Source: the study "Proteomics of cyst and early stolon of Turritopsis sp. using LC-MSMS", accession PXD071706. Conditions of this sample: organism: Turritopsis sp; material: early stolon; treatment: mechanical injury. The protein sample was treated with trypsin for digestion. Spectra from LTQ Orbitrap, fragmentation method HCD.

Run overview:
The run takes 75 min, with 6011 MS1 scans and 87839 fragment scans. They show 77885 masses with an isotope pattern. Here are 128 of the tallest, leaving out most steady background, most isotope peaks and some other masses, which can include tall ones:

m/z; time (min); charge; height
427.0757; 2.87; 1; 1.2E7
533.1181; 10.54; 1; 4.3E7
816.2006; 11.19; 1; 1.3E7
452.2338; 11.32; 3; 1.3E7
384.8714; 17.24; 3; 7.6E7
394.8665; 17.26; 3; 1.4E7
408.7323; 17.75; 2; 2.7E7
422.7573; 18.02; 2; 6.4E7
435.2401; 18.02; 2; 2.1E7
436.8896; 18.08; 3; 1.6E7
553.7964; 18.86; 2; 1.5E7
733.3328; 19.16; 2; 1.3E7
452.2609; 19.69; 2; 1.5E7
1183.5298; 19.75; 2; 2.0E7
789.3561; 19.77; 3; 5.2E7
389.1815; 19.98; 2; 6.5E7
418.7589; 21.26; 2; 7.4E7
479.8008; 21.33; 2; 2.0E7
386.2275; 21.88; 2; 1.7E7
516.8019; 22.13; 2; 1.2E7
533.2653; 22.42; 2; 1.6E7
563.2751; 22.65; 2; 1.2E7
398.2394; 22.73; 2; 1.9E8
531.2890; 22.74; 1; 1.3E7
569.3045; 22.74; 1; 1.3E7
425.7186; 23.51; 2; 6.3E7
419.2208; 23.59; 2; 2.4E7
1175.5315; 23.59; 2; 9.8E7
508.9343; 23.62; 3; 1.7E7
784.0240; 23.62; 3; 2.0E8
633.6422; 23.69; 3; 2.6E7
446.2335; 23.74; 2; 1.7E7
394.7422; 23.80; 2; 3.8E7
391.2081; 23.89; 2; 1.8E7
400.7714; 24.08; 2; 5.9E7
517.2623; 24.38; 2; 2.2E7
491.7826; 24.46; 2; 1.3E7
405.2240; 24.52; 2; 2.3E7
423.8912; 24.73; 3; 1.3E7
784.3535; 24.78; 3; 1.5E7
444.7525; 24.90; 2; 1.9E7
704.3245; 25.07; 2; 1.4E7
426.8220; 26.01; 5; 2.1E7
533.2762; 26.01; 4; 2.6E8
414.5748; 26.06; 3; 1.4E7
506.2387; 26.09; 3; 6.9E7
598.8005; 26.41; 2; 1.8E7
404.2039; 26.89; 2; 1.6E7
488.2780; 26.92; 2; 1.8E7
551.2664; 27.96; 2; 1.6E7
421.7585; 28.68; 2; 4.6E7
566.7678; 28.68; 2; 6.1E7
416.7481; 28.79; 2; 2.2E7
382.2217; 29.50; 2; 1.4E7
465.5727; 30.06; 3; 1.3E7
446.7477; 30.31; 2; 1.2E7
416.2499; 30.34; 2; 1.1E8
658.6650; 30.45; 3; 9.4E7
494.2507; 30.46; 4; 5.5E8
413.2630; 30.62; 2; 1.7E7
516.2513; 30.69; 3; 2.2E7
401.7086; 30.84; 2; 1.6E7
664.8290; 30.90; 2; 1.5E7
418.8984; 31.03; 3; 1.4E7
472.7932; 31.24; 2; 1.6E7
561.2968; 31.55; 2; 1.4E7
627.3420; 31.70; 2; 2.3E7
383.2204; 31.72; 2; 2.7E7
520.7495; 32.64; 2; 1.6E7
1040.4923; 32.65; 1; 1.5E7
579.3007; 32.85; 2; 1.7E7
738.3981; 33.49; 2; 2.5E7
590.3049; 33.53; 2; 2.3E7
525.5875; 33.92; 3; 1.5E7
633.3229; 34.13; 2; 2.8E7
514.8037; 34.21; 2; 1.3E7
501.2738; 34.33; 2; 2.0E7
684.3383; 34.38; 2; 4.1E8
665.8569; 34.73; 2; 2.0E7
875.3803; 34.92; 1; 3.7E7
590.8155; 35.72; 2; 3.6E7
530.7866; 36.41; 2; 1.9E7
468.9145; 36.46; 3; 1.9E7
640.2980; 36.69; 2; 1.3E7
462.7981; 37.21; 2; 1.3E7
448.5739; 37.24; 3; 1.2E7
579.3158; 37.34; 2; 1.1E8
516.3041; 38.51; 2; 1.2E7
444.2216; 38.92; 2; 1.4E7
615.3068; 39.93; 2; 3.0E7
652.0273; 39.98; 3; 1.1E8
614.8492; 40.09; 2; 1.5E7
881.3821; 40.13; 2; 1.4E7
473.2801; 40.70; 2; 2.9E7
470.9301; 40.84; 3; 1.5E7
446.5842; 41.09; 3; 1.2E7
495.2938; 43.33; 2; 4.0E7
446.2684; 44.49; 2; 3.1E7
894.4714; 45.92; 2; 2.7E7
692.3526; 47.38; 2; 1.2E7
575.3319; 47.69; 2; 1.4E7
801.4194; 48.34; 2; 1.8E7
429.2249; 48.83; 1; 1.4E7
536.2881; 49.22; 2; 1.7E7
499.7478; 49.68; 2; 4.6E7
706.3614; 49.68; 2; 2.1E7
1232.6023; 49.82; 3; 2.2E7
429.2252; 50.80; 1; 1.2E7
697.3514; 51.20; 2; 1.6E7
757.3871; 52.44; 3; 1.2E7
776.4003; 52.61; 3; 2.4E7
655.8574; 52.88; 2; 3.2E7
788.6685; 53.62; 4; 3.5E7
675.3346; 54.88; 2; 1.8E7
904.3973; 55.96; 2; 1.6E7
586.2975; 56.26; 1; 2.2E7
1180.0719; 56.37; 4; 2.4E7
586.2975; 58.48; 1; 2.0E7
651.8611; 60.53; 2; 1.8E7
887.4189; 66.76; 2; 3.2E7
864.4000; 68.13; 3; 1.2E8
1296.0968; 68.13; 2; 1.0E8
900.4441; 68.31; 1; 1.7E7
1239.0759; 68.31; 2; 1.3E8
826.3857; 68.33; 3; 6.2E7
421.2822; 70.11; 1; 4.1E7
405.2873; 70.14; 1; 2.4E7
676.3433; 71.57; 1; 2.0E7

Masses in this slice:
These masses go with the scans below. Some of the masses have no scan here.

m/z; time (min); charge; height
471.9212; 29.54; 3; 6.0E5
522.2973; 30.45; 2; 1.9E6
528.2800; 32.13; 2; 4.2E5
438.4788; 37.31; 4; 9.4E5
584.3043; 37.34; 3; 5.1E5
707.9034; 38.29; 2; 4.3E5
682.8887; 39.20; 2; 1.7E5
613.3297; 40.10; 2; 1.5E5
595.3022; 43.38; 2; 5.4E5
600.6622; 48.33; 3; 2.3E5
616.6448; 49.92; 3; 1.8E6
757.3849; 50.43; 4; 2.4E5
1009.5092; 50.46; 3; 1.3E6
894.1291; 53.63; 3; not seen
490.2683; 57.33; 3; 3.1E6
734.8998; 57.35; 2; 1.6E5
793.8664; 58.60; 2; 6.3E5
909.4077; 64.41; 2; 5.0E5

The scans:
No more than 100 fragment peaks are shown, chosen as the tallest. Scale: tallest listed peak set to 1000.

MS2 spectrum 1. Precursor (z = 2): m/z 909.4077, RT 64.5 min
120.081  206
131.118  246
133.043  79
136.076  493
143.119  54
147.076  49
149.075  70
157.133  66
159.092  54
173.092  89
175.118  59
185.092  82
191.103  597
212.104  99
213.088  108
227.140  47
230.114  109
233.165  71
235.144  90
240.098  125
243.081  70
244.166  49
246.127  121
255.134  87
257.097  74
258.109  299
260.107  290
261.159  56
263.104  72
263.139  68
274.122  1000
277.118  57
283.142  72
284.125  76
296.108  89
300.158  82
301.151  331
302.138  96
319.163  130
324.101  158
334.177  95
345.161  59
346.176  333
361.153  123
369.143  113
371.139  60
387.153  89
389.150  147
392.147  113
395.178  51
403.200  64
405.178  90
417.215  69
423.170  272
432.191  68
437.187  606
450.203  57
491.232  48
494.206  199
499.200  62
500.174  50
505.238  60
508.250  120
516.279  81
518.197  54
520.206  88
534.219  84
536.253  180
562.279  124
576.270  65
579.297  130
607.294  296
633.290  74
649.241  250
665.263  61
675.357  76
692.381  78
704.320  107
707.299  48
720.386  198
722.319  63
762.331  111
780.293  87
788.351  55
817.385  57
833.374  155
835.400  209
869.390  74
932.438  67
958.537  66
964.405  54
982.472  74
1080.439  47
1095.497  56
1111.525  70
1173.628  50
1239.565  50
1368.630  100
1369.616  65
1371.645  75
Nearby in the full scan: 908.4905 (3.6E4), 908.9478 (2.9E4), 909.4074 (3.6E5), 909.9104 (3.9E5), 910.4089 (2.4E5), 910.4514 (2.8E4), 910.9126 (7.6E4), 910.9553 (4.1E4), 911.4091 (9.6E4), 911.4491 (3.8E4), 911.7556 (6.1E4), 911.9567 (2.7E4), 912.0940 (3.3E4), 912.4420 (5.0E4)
Putative peptide: LC(cam)YVALDFEQEMQTA (99%)
Interpreted peaks: y2 191.103, y3 319.163, y4 450.203, y6 707.299, b2 274.122, b3 437.187, b4 536.253, b5 607.294, b6 720.386, b7 835.400, b8 982.472, b9 1111.525, b10 1239.565, b11 1368.630, y2-H2O 173.092, y3-H2O 301.151, y3-NH3 302.138, y4-H2O 432.191, y9-H2O 1080.439, b7-H2O 817.385, a2 246.127, a5 579.297, a6 692.381, internal QT-H2O 212.104, internal QT 230.114, internal YV-CO 235.144, internal EQ-H2O 240.098, internal EQ 258.109, internal MQ 260.107, internal DF 263.104, internal YV 263.139, internal FE 277.118, internal C(cam)Y-CO 296.108, internal ALD 300.158, internal C(cam)Y 324.101, internal YVA 334.177, internal MQT 361.153, internal EQE-H2O 369.143, internal QEM-H2O 371.139, internal EQE 387.153, internal QEM 389.150, internal DFE 392.147, internal FEQ 405.178, internal C(cam)YV 423.170, internal C(cam)YVA 494.206, internal DFEQ 520.206, internal FEQE 534.219, imm. F 120.081, imm. C(cam) 133.043, imm. Y 136.076

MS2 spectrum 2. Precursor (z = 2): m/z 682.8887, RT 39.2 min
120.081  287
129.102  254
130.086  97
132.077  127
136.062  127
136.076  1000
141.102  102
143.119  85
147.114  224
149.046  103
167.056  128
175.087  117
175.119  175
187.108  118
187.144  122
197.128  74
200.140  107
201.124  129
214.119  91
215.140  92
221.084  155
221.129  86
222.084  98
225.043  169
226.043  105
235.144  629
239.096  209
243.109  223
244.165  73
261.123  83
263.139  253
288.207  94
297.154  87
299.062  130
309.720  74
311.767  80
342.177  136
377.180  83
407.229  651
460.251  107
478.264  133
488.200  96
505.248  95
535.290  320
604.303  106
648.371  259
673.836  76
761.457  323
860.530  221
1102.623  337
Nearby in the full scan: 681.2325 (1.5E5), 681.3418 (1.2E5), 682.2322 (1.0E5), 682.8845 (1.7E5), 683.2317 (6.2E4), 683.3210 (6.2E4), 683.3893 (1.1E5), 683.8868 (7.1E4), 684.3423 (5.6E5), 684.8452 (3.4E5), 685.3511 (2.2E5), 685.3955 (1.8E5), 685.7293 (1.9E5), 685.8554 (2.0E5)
Putative peptide: YVNQVIIGAPYK (99%)
Interpreted peaks: y1 147.114, y3 407.229, y4 478.264, y5 535.290, y6 648.371, y7 761.457, y8 860.530, y10 1102.623, b2 263.139, b3 377.180, b4 505.248, b5 604.303, y1-H2O 129.102, y1-NH3 130.086, a2 235.144, internal VN 214.119, internal NQ 243.109, internal PY 261.123, internal VNQ 342.177, imm. Y 136.076

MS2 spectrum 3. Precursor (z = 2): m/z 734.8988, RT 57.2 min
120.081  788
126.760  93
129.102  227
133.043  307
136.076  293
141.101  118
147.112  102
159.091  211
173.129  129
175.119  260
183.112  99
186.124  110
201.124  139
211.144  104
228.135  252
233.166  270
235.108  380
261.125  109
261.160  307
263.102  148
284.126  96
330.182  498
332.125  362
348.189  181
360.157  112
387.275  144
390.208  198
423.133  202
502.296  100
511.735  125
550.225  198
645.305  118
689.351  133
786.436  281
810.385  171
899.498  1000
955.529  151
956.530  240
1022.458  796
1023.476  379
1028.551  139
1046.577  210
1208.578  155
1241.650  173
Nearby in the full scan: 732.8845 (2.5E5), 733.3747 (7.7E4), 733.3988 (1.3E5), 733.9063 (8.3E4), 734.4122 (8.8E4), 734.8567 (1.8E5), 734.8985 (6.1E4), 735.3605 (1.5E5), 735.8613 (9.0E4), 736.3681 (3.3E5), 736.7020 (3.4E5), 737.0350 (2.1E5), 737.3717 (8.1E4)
Putative peptide: INVNEIFHDLVR (99%)
Interpreted peaks: y1 175.119, y3 387.275, y4 502.296, y6 786.436, y7 899.498, y8 1028.551, y10 1241.650, b2 228.135, imm. F 120.081

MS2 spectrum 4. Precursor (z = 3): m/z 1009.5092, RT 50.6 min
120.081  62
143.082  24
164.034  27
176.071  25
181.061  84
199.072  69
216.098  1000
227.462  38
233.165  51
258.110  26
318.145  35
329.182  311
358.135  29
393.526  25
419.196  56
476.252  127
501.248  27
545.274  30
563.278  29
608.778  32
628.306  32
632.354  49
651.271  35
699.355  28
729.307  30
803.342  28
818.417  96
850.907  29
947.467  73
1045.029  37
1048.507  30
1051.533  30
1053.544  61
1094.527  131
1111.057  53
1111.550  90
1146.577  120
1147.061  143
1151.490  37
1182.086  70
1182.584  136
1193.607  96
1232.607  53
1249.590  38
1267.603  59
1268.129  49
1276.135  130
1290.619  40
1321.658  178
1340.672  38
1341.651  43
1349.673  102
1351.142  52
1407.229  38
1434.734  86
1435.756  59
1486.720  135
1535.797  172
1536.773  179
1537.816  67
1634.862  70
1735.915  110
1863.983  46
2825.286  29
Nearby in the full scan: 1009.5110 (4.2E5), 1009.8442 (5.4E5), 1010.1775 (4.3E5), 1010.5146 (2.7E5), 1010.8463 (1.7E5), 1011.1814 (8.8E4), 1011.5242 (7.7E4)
Putative peptide: SQIFSTAADNQQTVTIQVFEGERPMTK (99%)
Interpreted peaks: y5 632.354, y7 818.417, y8 947.467, y9 1094.527, y10 1193.607, y11 1321.658, y12 1434.734, y13 1535.797, y14 1634.862, y15 1735.915, y16 1863.983, y18^2+ 1053.544, y19^2+ 1111.057, y20^2+ 1146.577, y21^2+ 1182.086, y22^2+ 1232.607, y24^2+ 1349.673, b2 216.098, b3 329.182, b4 476.252, b5 563.278, b23^2+ 1276.135, y18-NH3^2+ 1045.029, y24-H2O^2+ 1340.672, b2-NH3 199.072, b5-H2O 545.274, b23-NH3^2+ 1267.603, internal AA 143.082, internal AAD 258.110, internal DNQ 358.135, imm. F 120.081, y19^2+ isotope 1111.550, y21^2+ isotope 1182.584

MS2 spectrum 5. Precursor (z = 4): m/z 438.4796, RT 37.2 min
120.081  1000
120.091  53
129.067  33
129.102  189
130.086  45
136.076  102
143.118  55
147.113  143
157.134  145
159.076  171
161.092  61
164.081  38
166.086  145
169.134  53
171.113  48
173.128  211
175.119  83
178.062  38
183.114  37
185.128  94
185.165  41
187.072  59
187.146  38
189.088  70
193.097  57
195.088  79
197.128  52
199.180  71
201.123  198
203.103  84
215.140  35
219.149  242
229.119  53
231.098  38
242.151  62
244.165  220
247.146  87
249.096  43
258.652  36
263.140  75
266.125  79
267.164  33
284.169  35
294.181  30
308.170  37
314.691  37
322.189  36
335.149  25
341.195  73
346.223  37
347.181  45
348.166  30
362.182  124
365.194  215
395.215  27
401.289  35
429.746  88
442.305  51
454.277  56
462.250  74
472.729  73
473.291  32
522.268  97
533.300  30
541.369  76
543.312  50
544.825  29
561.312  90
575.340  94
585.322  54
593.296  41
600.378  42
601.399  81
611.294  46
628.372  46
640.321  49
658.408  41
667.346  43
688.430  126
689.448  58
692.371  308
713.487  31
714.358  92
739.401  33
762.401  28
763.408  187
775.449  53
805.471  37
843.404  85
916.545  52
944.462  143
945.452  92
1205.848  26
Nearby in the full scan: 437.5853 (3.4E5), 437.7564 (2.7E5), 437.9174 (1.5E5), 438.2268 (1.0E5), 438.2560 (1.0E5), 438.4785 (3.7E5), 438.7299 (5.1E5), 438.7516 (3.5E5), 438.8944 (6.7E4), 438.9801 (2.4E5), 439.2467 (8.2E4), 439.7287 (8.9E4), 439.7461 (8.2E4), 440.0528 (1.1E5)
Putative peptide: QHVPVFVTEEMIGHK (99%)
Interpreted peaks: y1 147.113, y2 284.169, y3 341.195, y4 454.277, y5 585.322, y6 714.358, y7 843.404, y8 944.462, y8^2+ 472.729, y9^2+ 522.268, b2 266.125, b3 365.194, b4 462.250, b5 561.312, y1-H2O 129.102, y1-NH3 130.086, b2-NH3 249.096, b3-H2O 347.181, b3-NH3 348.166, b5-H2O 543.312, b11-H2O^2+ 640.321, internal IGH 308.170, imm. F 120.081

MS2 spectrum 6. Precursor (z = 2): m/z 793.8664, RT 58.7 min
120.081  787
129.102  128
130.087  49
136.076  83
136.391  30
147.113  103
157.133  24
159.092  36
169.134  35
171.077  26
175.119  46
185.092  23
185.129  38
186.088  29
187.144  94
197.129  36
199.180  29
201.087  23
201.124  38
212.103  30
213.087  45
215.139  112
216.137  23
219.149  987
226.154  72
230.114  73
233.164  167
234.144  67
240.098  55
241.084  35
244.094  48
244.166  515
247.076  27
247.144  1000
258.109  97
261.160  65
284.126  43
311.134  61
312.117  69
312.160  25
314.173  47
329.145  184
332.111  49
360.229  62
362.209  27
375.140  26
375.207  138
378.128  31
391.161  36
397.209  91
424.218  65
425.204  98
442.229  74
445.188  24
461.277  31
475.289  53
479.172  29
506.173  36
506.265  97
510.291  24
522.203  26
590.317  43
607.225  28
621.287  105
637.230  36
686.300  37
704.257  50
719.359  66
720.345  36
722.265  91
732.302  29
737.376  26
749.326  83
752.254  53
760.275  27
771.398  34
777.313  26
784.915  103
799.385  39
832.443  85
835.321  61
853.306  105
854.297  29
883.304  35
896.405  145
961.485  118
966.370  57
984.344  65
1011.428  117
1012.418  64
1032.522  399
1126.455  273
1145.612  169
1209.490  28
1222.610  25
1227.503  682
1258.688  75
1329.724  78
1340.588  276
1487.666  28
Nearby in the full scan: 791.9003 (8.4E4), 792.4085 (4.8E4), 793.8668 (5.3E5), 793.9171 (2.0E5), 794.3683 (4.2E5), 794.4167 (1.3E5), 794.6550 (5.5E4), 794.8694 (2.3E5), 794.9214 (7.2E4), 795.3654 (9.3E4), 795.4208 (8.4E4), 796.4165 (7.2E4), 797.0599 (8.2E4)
Putative peptide: VFITDDFQDMMPK (98%)
Interpreted peaks: y1 147.113, y2 244.166, y3 375.207, y6 749.326, y7 896.405, y8 1011.428, y9 1126.455, y10 1227.503, y11 1340.588, y12 1487.666, b2 247.144, b3 360.229, b4 461.277, y1-H2O 129.102, y1-NH3 130.087, y2-H2O 226.154, y6-NH3 732.302, y10-H2O 1209.490, a2 219.149, internal IT-CO 187.144, internal IT-H2O 197.129, internal IT 215.139, internal FI-CO 233.164, internal QD 244.094, internal DM 247.076, internal FI 261.160, internal TDD 332.111, internal FIT 362.209, internal DDF 378.128, internal DFQ 391.161, internal QDMM 506.173, internal FQDM 522.203, imm. F 120.081

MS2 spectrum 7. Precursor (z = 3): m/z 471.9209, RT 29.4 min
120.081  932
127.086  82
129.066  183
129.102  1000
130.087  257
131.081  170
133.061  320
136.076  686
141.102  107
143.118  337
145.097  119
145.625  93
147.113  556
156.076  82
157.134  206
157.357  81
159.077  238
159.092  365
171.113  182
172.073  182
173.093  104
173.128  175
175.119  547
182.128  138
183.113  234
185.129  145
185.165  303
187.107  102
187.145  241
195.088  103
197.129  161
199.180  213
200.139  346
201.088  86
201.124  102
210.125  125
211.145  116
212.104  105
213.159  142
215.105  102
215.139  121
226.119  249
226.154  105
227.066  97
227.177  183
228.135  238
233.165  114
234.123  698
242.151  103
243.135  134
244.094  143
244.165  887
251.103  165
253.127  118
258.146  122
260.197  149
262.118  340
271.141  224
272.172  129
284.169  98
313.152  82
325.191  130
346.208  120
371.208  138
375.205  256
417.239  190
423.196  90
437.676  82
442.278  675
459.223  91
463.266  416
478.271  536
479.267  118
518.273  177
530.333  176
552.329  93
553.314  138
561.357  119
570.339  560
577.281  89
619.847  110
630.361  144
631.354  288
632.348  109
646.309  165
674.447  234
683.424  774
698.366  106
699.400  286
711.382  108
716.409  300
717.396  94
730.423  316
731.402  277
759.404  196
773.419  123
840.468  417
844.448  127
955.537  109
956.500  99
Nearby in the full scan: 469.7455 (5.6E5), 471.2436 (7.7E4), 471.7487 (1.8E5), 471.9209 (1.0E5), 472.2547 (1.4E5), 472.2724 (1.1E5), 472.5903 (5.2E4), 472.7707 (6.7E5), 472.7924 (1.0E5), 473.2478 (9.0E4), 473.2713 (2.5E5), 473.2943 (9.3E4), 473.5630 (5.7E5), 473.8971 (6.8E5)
Putative peptide: ASQTAPQVLFSHK (99%)
Interpreted peaks: y1 147.113, y2 284.169, y3 371.208, y4 518.273, y5 631.354, y6 730.423, y8 955.537, y8^2+ 478.271, b2 159.077, b5 459.223, y1-H2O 129.102, y1-NH3 130.087, y7-H2O 840.468, a2 131.081, imm. F 120.081

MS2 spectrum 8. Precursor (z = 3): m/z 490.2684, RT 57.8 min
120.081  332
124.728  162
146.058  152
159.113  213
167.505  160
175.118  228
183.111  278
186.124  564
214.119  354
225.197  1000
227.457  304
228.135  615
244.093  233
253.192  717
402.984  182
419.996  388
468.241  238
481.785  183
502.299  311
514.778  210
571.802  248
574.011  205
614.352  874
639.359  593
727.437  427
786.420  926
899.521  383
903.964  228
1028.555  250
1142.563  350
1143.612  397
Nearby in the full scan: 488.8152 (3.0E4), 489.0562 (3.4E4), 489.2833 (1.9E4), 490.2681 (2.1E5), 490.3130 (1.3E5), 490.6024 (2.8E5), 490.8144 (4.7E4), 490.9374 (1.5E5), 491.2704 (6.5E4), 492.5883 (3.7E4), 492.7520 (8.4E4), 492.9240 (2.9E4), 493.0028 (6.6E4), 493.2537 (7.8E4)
The same neutral mass as scan 3, at another charge. The peaks in common include scan 3's b2, y1, y4, y6 and y8.
Putative peptide: INVNEIFHDLVR (99%)
Interpreted peaks: y1 175.118, y4 502.299, y5 639.359, y6 786.420, y8 1028.555, y8^2+ 514.778, y9^2+ 571.802, b2 228.135, imm. F 120.081

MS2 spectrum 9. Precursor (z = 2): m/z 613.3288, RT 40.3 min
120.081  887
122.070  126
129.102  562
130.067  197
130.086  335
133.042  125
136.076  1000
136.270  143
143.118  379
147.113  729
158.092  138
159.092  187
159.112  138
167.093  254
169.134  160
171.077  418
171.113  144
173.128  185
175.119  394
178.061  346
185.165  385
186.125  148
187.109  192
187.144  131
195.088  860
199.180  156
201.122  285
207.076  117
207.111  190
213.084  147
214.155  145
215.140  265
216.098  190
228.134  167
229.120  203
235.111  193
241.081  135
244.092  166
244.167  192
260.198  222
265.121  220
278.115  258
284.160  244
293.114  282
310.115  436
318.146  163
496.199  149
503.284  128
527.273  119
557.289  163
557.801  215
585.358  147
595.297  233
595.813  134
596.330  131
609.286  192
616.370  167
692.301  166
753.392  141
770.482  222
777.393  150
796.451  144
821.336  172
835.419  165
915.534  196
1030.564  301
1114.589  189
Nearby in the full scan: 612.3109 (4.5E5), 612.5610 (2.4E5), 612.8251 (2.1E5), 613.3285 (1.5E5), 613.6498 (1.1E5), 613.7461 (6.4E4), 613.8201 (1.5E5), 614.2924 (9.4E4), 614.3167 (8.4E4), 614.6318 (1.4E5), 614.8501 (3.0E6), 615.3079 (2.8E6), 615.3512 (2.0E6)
Putative peptide: GHDWILNEIK picked at isotope +1 (99%)
Interpreted peaks: y1 147.113, y2 260.198, y4 503.284, y5 616.370, y7 915.534, y8 1030.564, b2 195.088, b3 310.115, b4 496.199, b5 609.286, y1-H2O 129.102, y1-NH3 130.086, a2 167.093, imm. W 159.092

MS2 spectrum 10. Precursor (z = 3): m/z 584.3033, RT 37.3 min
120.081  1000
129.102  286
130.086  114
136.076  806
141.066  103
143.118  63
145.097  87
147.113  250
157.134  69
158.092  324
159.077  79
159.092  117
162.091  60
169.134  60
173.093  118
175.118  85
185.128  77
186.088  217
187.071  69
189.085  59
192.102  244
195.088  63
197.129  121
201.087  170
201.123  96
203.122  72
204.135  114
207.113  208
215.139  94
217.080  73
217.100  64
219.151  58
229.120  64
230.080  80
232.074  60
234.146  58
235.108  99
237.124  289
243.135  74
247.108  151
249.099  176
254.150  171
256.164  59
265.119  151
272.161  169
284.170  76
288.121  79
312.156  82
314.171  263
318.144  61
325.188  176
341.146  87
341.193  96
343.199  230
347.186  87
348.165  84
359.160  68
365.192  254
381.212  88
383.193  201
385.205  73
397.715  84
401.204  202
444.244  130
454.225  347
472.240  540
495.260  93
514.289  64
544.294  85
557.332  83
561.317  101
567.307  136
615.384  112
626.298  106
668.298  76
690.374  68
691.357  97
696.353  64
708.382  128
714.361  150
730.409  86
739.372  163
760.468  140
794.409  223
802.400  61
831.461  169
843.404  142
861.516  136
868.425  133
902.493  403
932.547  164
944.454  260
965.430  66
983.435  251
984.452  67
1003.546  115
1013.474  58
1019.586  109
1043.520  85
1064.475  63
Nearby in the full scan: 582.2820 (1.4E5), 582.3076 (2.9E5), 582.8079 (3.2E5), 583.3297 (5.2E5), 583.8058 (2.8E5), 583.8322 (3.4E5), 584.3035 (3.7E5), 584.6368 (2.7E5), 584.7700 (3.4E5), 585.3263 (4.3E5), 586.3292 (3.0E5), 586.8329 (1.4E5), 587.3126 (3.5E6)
Same neutral mass as scan 5, at another charge and at about the same time. Recurring here: scan 5's b3, b5, y1, y2, y3, y6, y7 and y8.
Putative peptide: QHVPVFVTEEMIGHK (99%)
Interpreted peaks: y1 147.113, y2 284.170, y3 341.193, y6 714.361, y7 843.404, y8 944.454, y9 1043.520, b3 365.192, b5 561.317, b6 708.382, y1-H2O 129.102, y1-NH3 130.086, y6-H2O 696.353, b2-NH3 249.099, b3-H2O 347.186, b3-NH3 348.165, b6-H2O 690.374, b6-NH3 691.357, imm. F 120.081

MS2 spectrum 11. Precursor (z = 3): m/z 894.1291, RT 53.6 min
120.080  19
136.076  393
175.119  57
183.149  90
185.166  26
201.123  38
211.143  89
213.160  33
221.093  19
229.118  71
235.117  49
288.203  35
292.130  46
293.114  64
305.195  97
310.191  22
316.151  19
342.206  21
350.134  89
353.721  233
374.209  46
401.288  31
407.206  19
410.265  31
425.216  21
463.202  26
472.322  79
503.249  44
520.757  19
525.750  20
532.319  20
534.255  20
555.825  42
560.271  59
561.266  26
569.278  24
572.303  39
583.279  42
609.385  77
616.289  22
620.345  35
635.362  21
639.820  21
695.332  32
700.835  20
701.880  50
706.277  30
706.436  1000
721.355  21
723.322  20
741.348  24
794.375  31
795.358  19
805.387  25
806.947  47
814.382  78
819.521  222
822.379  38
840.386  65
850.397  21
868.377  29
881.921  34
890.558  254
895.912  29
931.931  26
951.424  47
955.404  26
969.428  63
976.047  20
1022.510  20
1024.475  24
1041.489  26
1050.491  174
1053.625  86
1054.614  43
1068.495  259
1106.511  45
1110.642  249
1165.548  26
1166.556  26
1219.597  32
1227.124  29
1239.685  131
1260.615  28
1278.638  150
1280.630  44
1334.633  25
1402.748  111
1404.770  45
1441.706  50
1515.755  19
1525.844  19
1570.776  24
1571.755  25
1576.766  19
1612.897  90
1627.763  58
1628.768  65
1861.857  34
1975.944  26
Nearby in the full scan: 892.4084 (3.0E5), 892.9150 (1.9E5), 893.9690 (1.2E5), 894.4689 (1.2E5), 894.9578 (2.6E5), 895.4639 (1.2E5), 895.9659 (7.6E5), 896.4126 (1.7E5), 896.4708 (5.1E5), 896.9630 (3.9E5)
Putative peptide: LDSGDGVSHTVPIYEGYALPHAILR (50%); LDSGDGVSHTVPIYEGYALPHAIIR (50%)
Interpreted peaks for the leading candidate: y1 175.119, y2 288.203, y3 401.288, y4 472.322, y5 609.385, y5^2+ 305.195, y6 706.436, y6^2+ 353.721, y7 819.521, y7^2+ 410.265, y8 890.558, y9 1053.625, y10 1110.642, y10^2+ 555.825, y11 1239.685, y11^2+ 620.345, y12 1402.748, y12^2+ 701.880, y14 1612.897, y14^2+ 806.947, b2 229.118, b3 316.151, b9 868.377, b10 969.428, b11 1068.495, b12 1165.548, b12^2+ 583.279, b13 1278.638, b13^2+ 639.820, b14 1441.706, b14^2+ 721.355, b16 1627.763, b16^2+ 814.382, b17^2+ 895.912, b18 1861.857, b10-H2O 951.424, b11-H2O 1050.491, b11-H2O^2+ 525.750, b13-H2O 1260.615, b16-H2O^2+ 805.387, a2 201.123, a9 840.386, internal PI-CO 183.149, internal PI 211.143, internal GY 221.093, internal PH 235.117, internal GYA 292.130, internal YE 293.114, internal YEG 350.134, internal PIY 374.209, internal VSHT 425.216, internal PIYE 503.249, internal PIYEG 560.271, imm. Y 136.076, b12 isotope 1166.556, b16 isotope 1628.768

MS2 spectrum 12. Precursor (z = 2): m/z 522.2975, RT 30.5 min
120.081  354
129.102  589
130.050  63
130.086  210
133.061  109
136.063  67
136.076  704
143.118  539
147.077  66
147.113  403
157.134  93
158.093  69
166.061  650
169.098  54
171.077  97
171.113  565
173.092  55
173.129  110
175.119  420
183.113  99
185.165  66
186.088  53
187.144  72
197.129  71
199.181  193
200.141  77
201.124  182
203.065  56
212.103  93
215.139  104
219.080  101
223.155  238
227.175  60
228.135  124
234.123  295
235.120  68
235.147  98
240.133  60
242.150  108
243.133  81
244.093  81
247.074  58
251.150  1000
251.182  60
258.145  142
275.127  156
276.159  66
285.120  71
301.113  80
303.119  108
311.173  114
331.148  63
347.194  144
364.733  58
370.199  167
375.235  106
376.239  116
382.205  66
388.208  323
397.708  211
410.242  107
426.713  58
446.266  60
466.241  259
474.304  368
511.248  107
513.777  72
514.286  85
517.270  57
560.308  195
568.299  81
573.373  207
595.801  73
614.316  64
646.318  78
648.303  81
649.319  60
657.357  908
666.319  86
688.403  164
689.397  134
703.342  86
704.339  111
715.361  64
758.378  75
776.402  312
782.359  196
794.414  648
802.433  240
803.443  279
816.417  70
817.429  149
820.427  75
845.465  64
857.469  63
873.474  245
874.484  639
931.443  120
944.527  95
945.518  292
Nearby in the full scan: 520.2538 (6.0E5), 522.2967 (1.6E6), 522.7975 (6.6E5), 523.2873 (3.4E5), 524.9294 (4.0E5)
Putative peptide: VAANDVVSIR (99%)
Interpreted peaks: y1 175.119, y3 375.235, y4 474.304, y5 573.373, y6 688.403, y8 873.474, b2 171.113, b3 242.150, y1-NH3 158.093, a2 143.118

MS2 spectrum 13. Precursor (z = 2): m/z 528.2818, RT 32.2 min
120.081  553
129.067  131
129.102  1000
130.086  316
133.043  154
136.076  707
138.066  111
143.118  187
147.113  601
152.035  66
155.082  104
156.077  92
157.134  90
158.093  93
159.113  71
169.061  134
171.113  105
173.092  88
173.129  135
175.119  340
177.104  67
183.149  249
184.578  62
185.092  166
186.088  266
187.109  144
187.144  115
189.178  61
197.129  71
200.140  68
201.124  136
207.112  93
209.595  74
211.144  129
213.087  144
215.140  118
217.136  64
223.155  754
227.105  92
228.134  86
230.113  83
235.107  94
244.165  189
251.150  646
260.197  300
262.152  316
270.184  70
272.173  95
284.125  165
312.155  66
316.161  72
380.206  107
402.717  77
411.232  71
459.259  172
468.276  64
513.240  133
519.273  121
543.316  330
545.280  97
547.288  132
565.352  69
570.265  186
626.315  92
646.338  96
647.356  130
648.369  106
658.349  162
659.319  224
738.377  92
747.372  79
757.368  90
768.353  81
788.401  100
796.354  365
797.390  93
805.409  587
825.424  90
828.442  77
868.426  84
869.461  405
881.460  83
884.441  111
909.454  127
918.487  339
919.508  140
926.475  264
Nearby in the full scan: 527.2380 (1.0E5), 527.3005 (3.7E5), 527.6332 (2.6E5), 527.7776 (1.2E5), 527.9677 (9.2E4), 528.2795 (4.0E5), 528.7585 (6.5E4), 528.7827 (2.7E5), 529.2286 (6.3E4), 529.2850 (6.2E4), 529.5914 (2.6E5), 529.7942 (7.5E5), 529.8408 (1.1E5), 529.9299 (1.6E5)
Putative peptide: HLFDGPELK (99%)
Interpreted peaks: y1 147.113, y2 260.197, y5 543.316, y6 658.349, y7 805.409, y8 918.487, b2 251.150, b4 513.240, b5 570.265, b7 796.354, b8 909.454, y1-H2O 129.102, y1-NH3 130.086, y4-H2O 468.276, b3-H2O 380.206, a2 223.155, prec-H2O^2+ 519.273, internal GPE 284.125, imm. F 120.081

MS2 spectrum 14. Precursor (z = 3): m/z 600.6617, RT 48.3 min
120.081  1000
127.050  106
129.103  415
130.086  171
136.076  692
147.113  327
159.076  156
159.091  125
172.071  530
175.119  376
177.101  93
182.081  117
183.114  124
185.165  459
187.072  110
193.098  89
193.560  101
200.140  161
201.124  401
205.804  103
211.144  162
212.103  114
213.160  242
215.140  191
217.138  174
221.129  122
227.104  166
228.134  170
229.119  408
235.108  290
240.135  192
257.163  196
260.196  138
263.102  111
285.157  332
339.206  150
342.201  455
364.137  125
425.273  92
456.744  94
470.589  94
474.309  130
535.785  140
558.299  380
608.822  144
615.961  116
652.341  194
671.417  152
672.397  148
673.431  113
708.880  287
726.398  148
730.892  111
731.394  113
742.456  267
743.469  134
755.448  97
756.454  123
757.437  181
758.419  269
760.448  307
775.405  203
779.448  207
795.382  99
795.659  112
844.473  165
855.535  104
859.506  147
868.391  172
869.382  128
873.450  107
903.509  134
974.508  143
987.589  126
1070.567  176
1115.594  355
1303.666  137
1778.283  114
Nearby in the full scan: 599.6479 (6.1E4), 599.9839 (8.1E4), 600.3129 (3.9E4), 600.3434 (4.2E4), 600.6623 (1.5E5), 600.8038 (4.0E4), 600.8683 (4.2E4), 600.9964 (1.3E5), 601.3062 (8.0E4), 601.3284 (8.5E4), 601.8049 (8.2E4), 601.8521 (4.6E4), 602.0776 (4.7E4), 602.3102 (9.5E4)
Putative peptide: GNIVISTPDKWDVLSR (99%)
Interpreted peaks: y1 175.119, y4 474.309, y6 775.405, y7 903.509, y9 1115.594, y9^2+ 558.299, y10^2+ 608.822, y11 1303.666, y11^2+ 652.341, y12^2+ 708.880, y13^2+ 758.419, b2 172.071, b3 285.157, a3 257.163, imm. W 159.091

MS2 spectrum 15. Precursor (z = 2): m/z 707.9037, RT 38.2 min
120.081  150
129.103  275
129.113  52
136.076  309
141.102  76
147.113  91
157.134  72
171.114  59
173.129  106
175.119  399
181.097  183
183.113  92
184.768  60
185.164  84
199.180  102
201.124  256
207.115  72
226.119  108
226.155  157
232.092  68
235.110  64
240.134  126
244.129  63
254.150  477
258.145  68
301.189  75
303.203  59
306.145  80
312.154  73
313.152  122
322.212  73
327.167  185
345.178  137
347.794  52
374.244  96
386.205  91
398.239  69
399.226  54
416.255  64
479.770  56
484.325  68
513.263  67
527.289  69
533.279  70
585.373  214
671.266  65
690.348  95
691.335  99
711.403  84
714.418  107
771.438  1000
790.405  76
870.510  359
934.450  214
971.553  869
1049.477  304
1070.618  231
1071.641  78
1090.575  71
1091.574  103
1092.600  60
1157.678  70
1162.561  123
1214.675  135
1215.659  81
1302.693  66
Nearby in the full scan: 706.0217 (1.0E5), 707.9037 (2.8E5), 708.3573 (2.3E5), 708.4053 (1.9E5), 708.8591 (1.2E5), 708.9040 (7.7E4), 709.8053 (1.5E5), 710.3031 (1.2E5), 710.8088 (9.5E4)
Putative peptide: LSGSVTVGETPVLR (99%)
Interpreted peaks: y1 175.119, y4 484.325, y5 585.373, y6 714.418, y7 771.438, y8 870.510, y9 971.553, y10 1070.618, y12 1214.675, b2 201.124, b3 258.145, b4 345.178, b2-H2O 183.113, b3-H2O 240.134, b4-H2O 327.167, a2 173.129, internal GSV-H2O 226.119, internal SGS 232.092, internal GSV 244.129, imm. R 129.113

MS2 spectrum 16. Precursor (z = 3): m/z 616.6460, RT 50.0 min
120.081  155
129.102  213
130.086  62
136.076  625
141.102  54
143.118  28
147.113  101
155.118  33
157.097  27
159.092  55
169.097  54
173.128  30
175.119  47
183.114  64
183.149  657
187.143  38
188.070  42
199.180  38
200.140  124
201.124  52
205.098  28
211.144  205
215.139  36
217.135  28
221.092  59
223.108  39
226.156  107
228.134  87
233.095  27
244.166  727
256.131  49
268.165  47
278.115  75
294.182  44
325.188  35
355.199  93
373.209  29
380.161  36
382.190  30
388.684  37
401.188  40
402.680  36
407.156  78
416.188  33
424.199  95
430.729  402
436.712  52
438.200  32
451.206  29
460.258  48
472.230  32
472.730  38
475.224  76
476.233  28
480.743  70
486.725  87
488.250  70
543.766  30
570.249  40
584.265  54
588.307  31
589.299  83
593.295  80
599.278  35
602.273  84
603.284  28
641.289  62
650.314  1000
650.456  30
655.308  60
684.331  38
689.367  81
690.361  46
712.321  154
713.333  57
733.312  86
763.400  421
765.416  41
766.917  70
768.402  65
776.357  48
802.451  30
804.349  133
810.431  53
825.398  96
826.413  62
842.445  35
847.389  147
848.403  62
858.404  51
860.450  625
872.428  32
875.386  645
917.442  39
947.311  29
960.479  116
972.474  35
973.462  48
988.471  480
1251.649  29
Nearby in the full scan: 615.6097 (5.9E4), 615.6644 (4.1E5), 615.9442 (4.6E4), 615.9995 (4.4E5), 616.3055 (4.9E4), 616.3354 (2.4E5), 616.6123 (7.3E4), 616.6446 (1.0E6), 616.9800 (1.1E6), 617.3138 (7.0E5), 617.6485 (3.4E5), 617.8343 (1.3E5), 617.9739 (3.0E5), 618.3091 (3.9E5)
Putative peptide: not identified

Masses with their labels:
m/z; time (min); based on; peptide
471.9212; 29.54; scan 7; ASQTAPQVLFSHK
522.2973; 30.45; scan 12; VAANDVVSIR
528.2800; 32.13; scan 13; HLFDGPELK
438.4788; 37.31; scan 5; QHVPVFVTEEMIGHK
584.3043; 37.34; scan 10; QHVPVFVTEEMIGHK
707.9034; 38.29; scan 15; LSGSVTVGETPVLR
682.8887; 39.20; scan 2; YVNQVIIGAPYK
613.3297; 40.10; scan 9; GHDWILNEIK picked at isotope +1
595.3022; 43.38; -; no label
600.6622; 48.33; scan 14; GNIVISTPDKWDVLSR
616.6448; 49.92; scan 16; no label
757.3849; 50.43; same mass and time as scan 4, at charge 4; SQIFSTAADNQQTVTIQVFEGERPMTK
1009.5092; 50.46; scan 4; SQIFSTAADNQQTVTIQVFEGERPMTK
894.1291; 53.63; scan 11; LDSGDGVSHTVPIYEGYALPHAILR (I or L uncertain)
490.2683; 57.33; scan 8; INVNEIFHDLVR
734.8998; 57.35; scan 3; INVNEIFHDLVR
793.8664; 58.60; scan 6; VFITDDFQDMMPK
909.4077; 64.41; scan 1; LC(cam)YVALDFEQEMQTA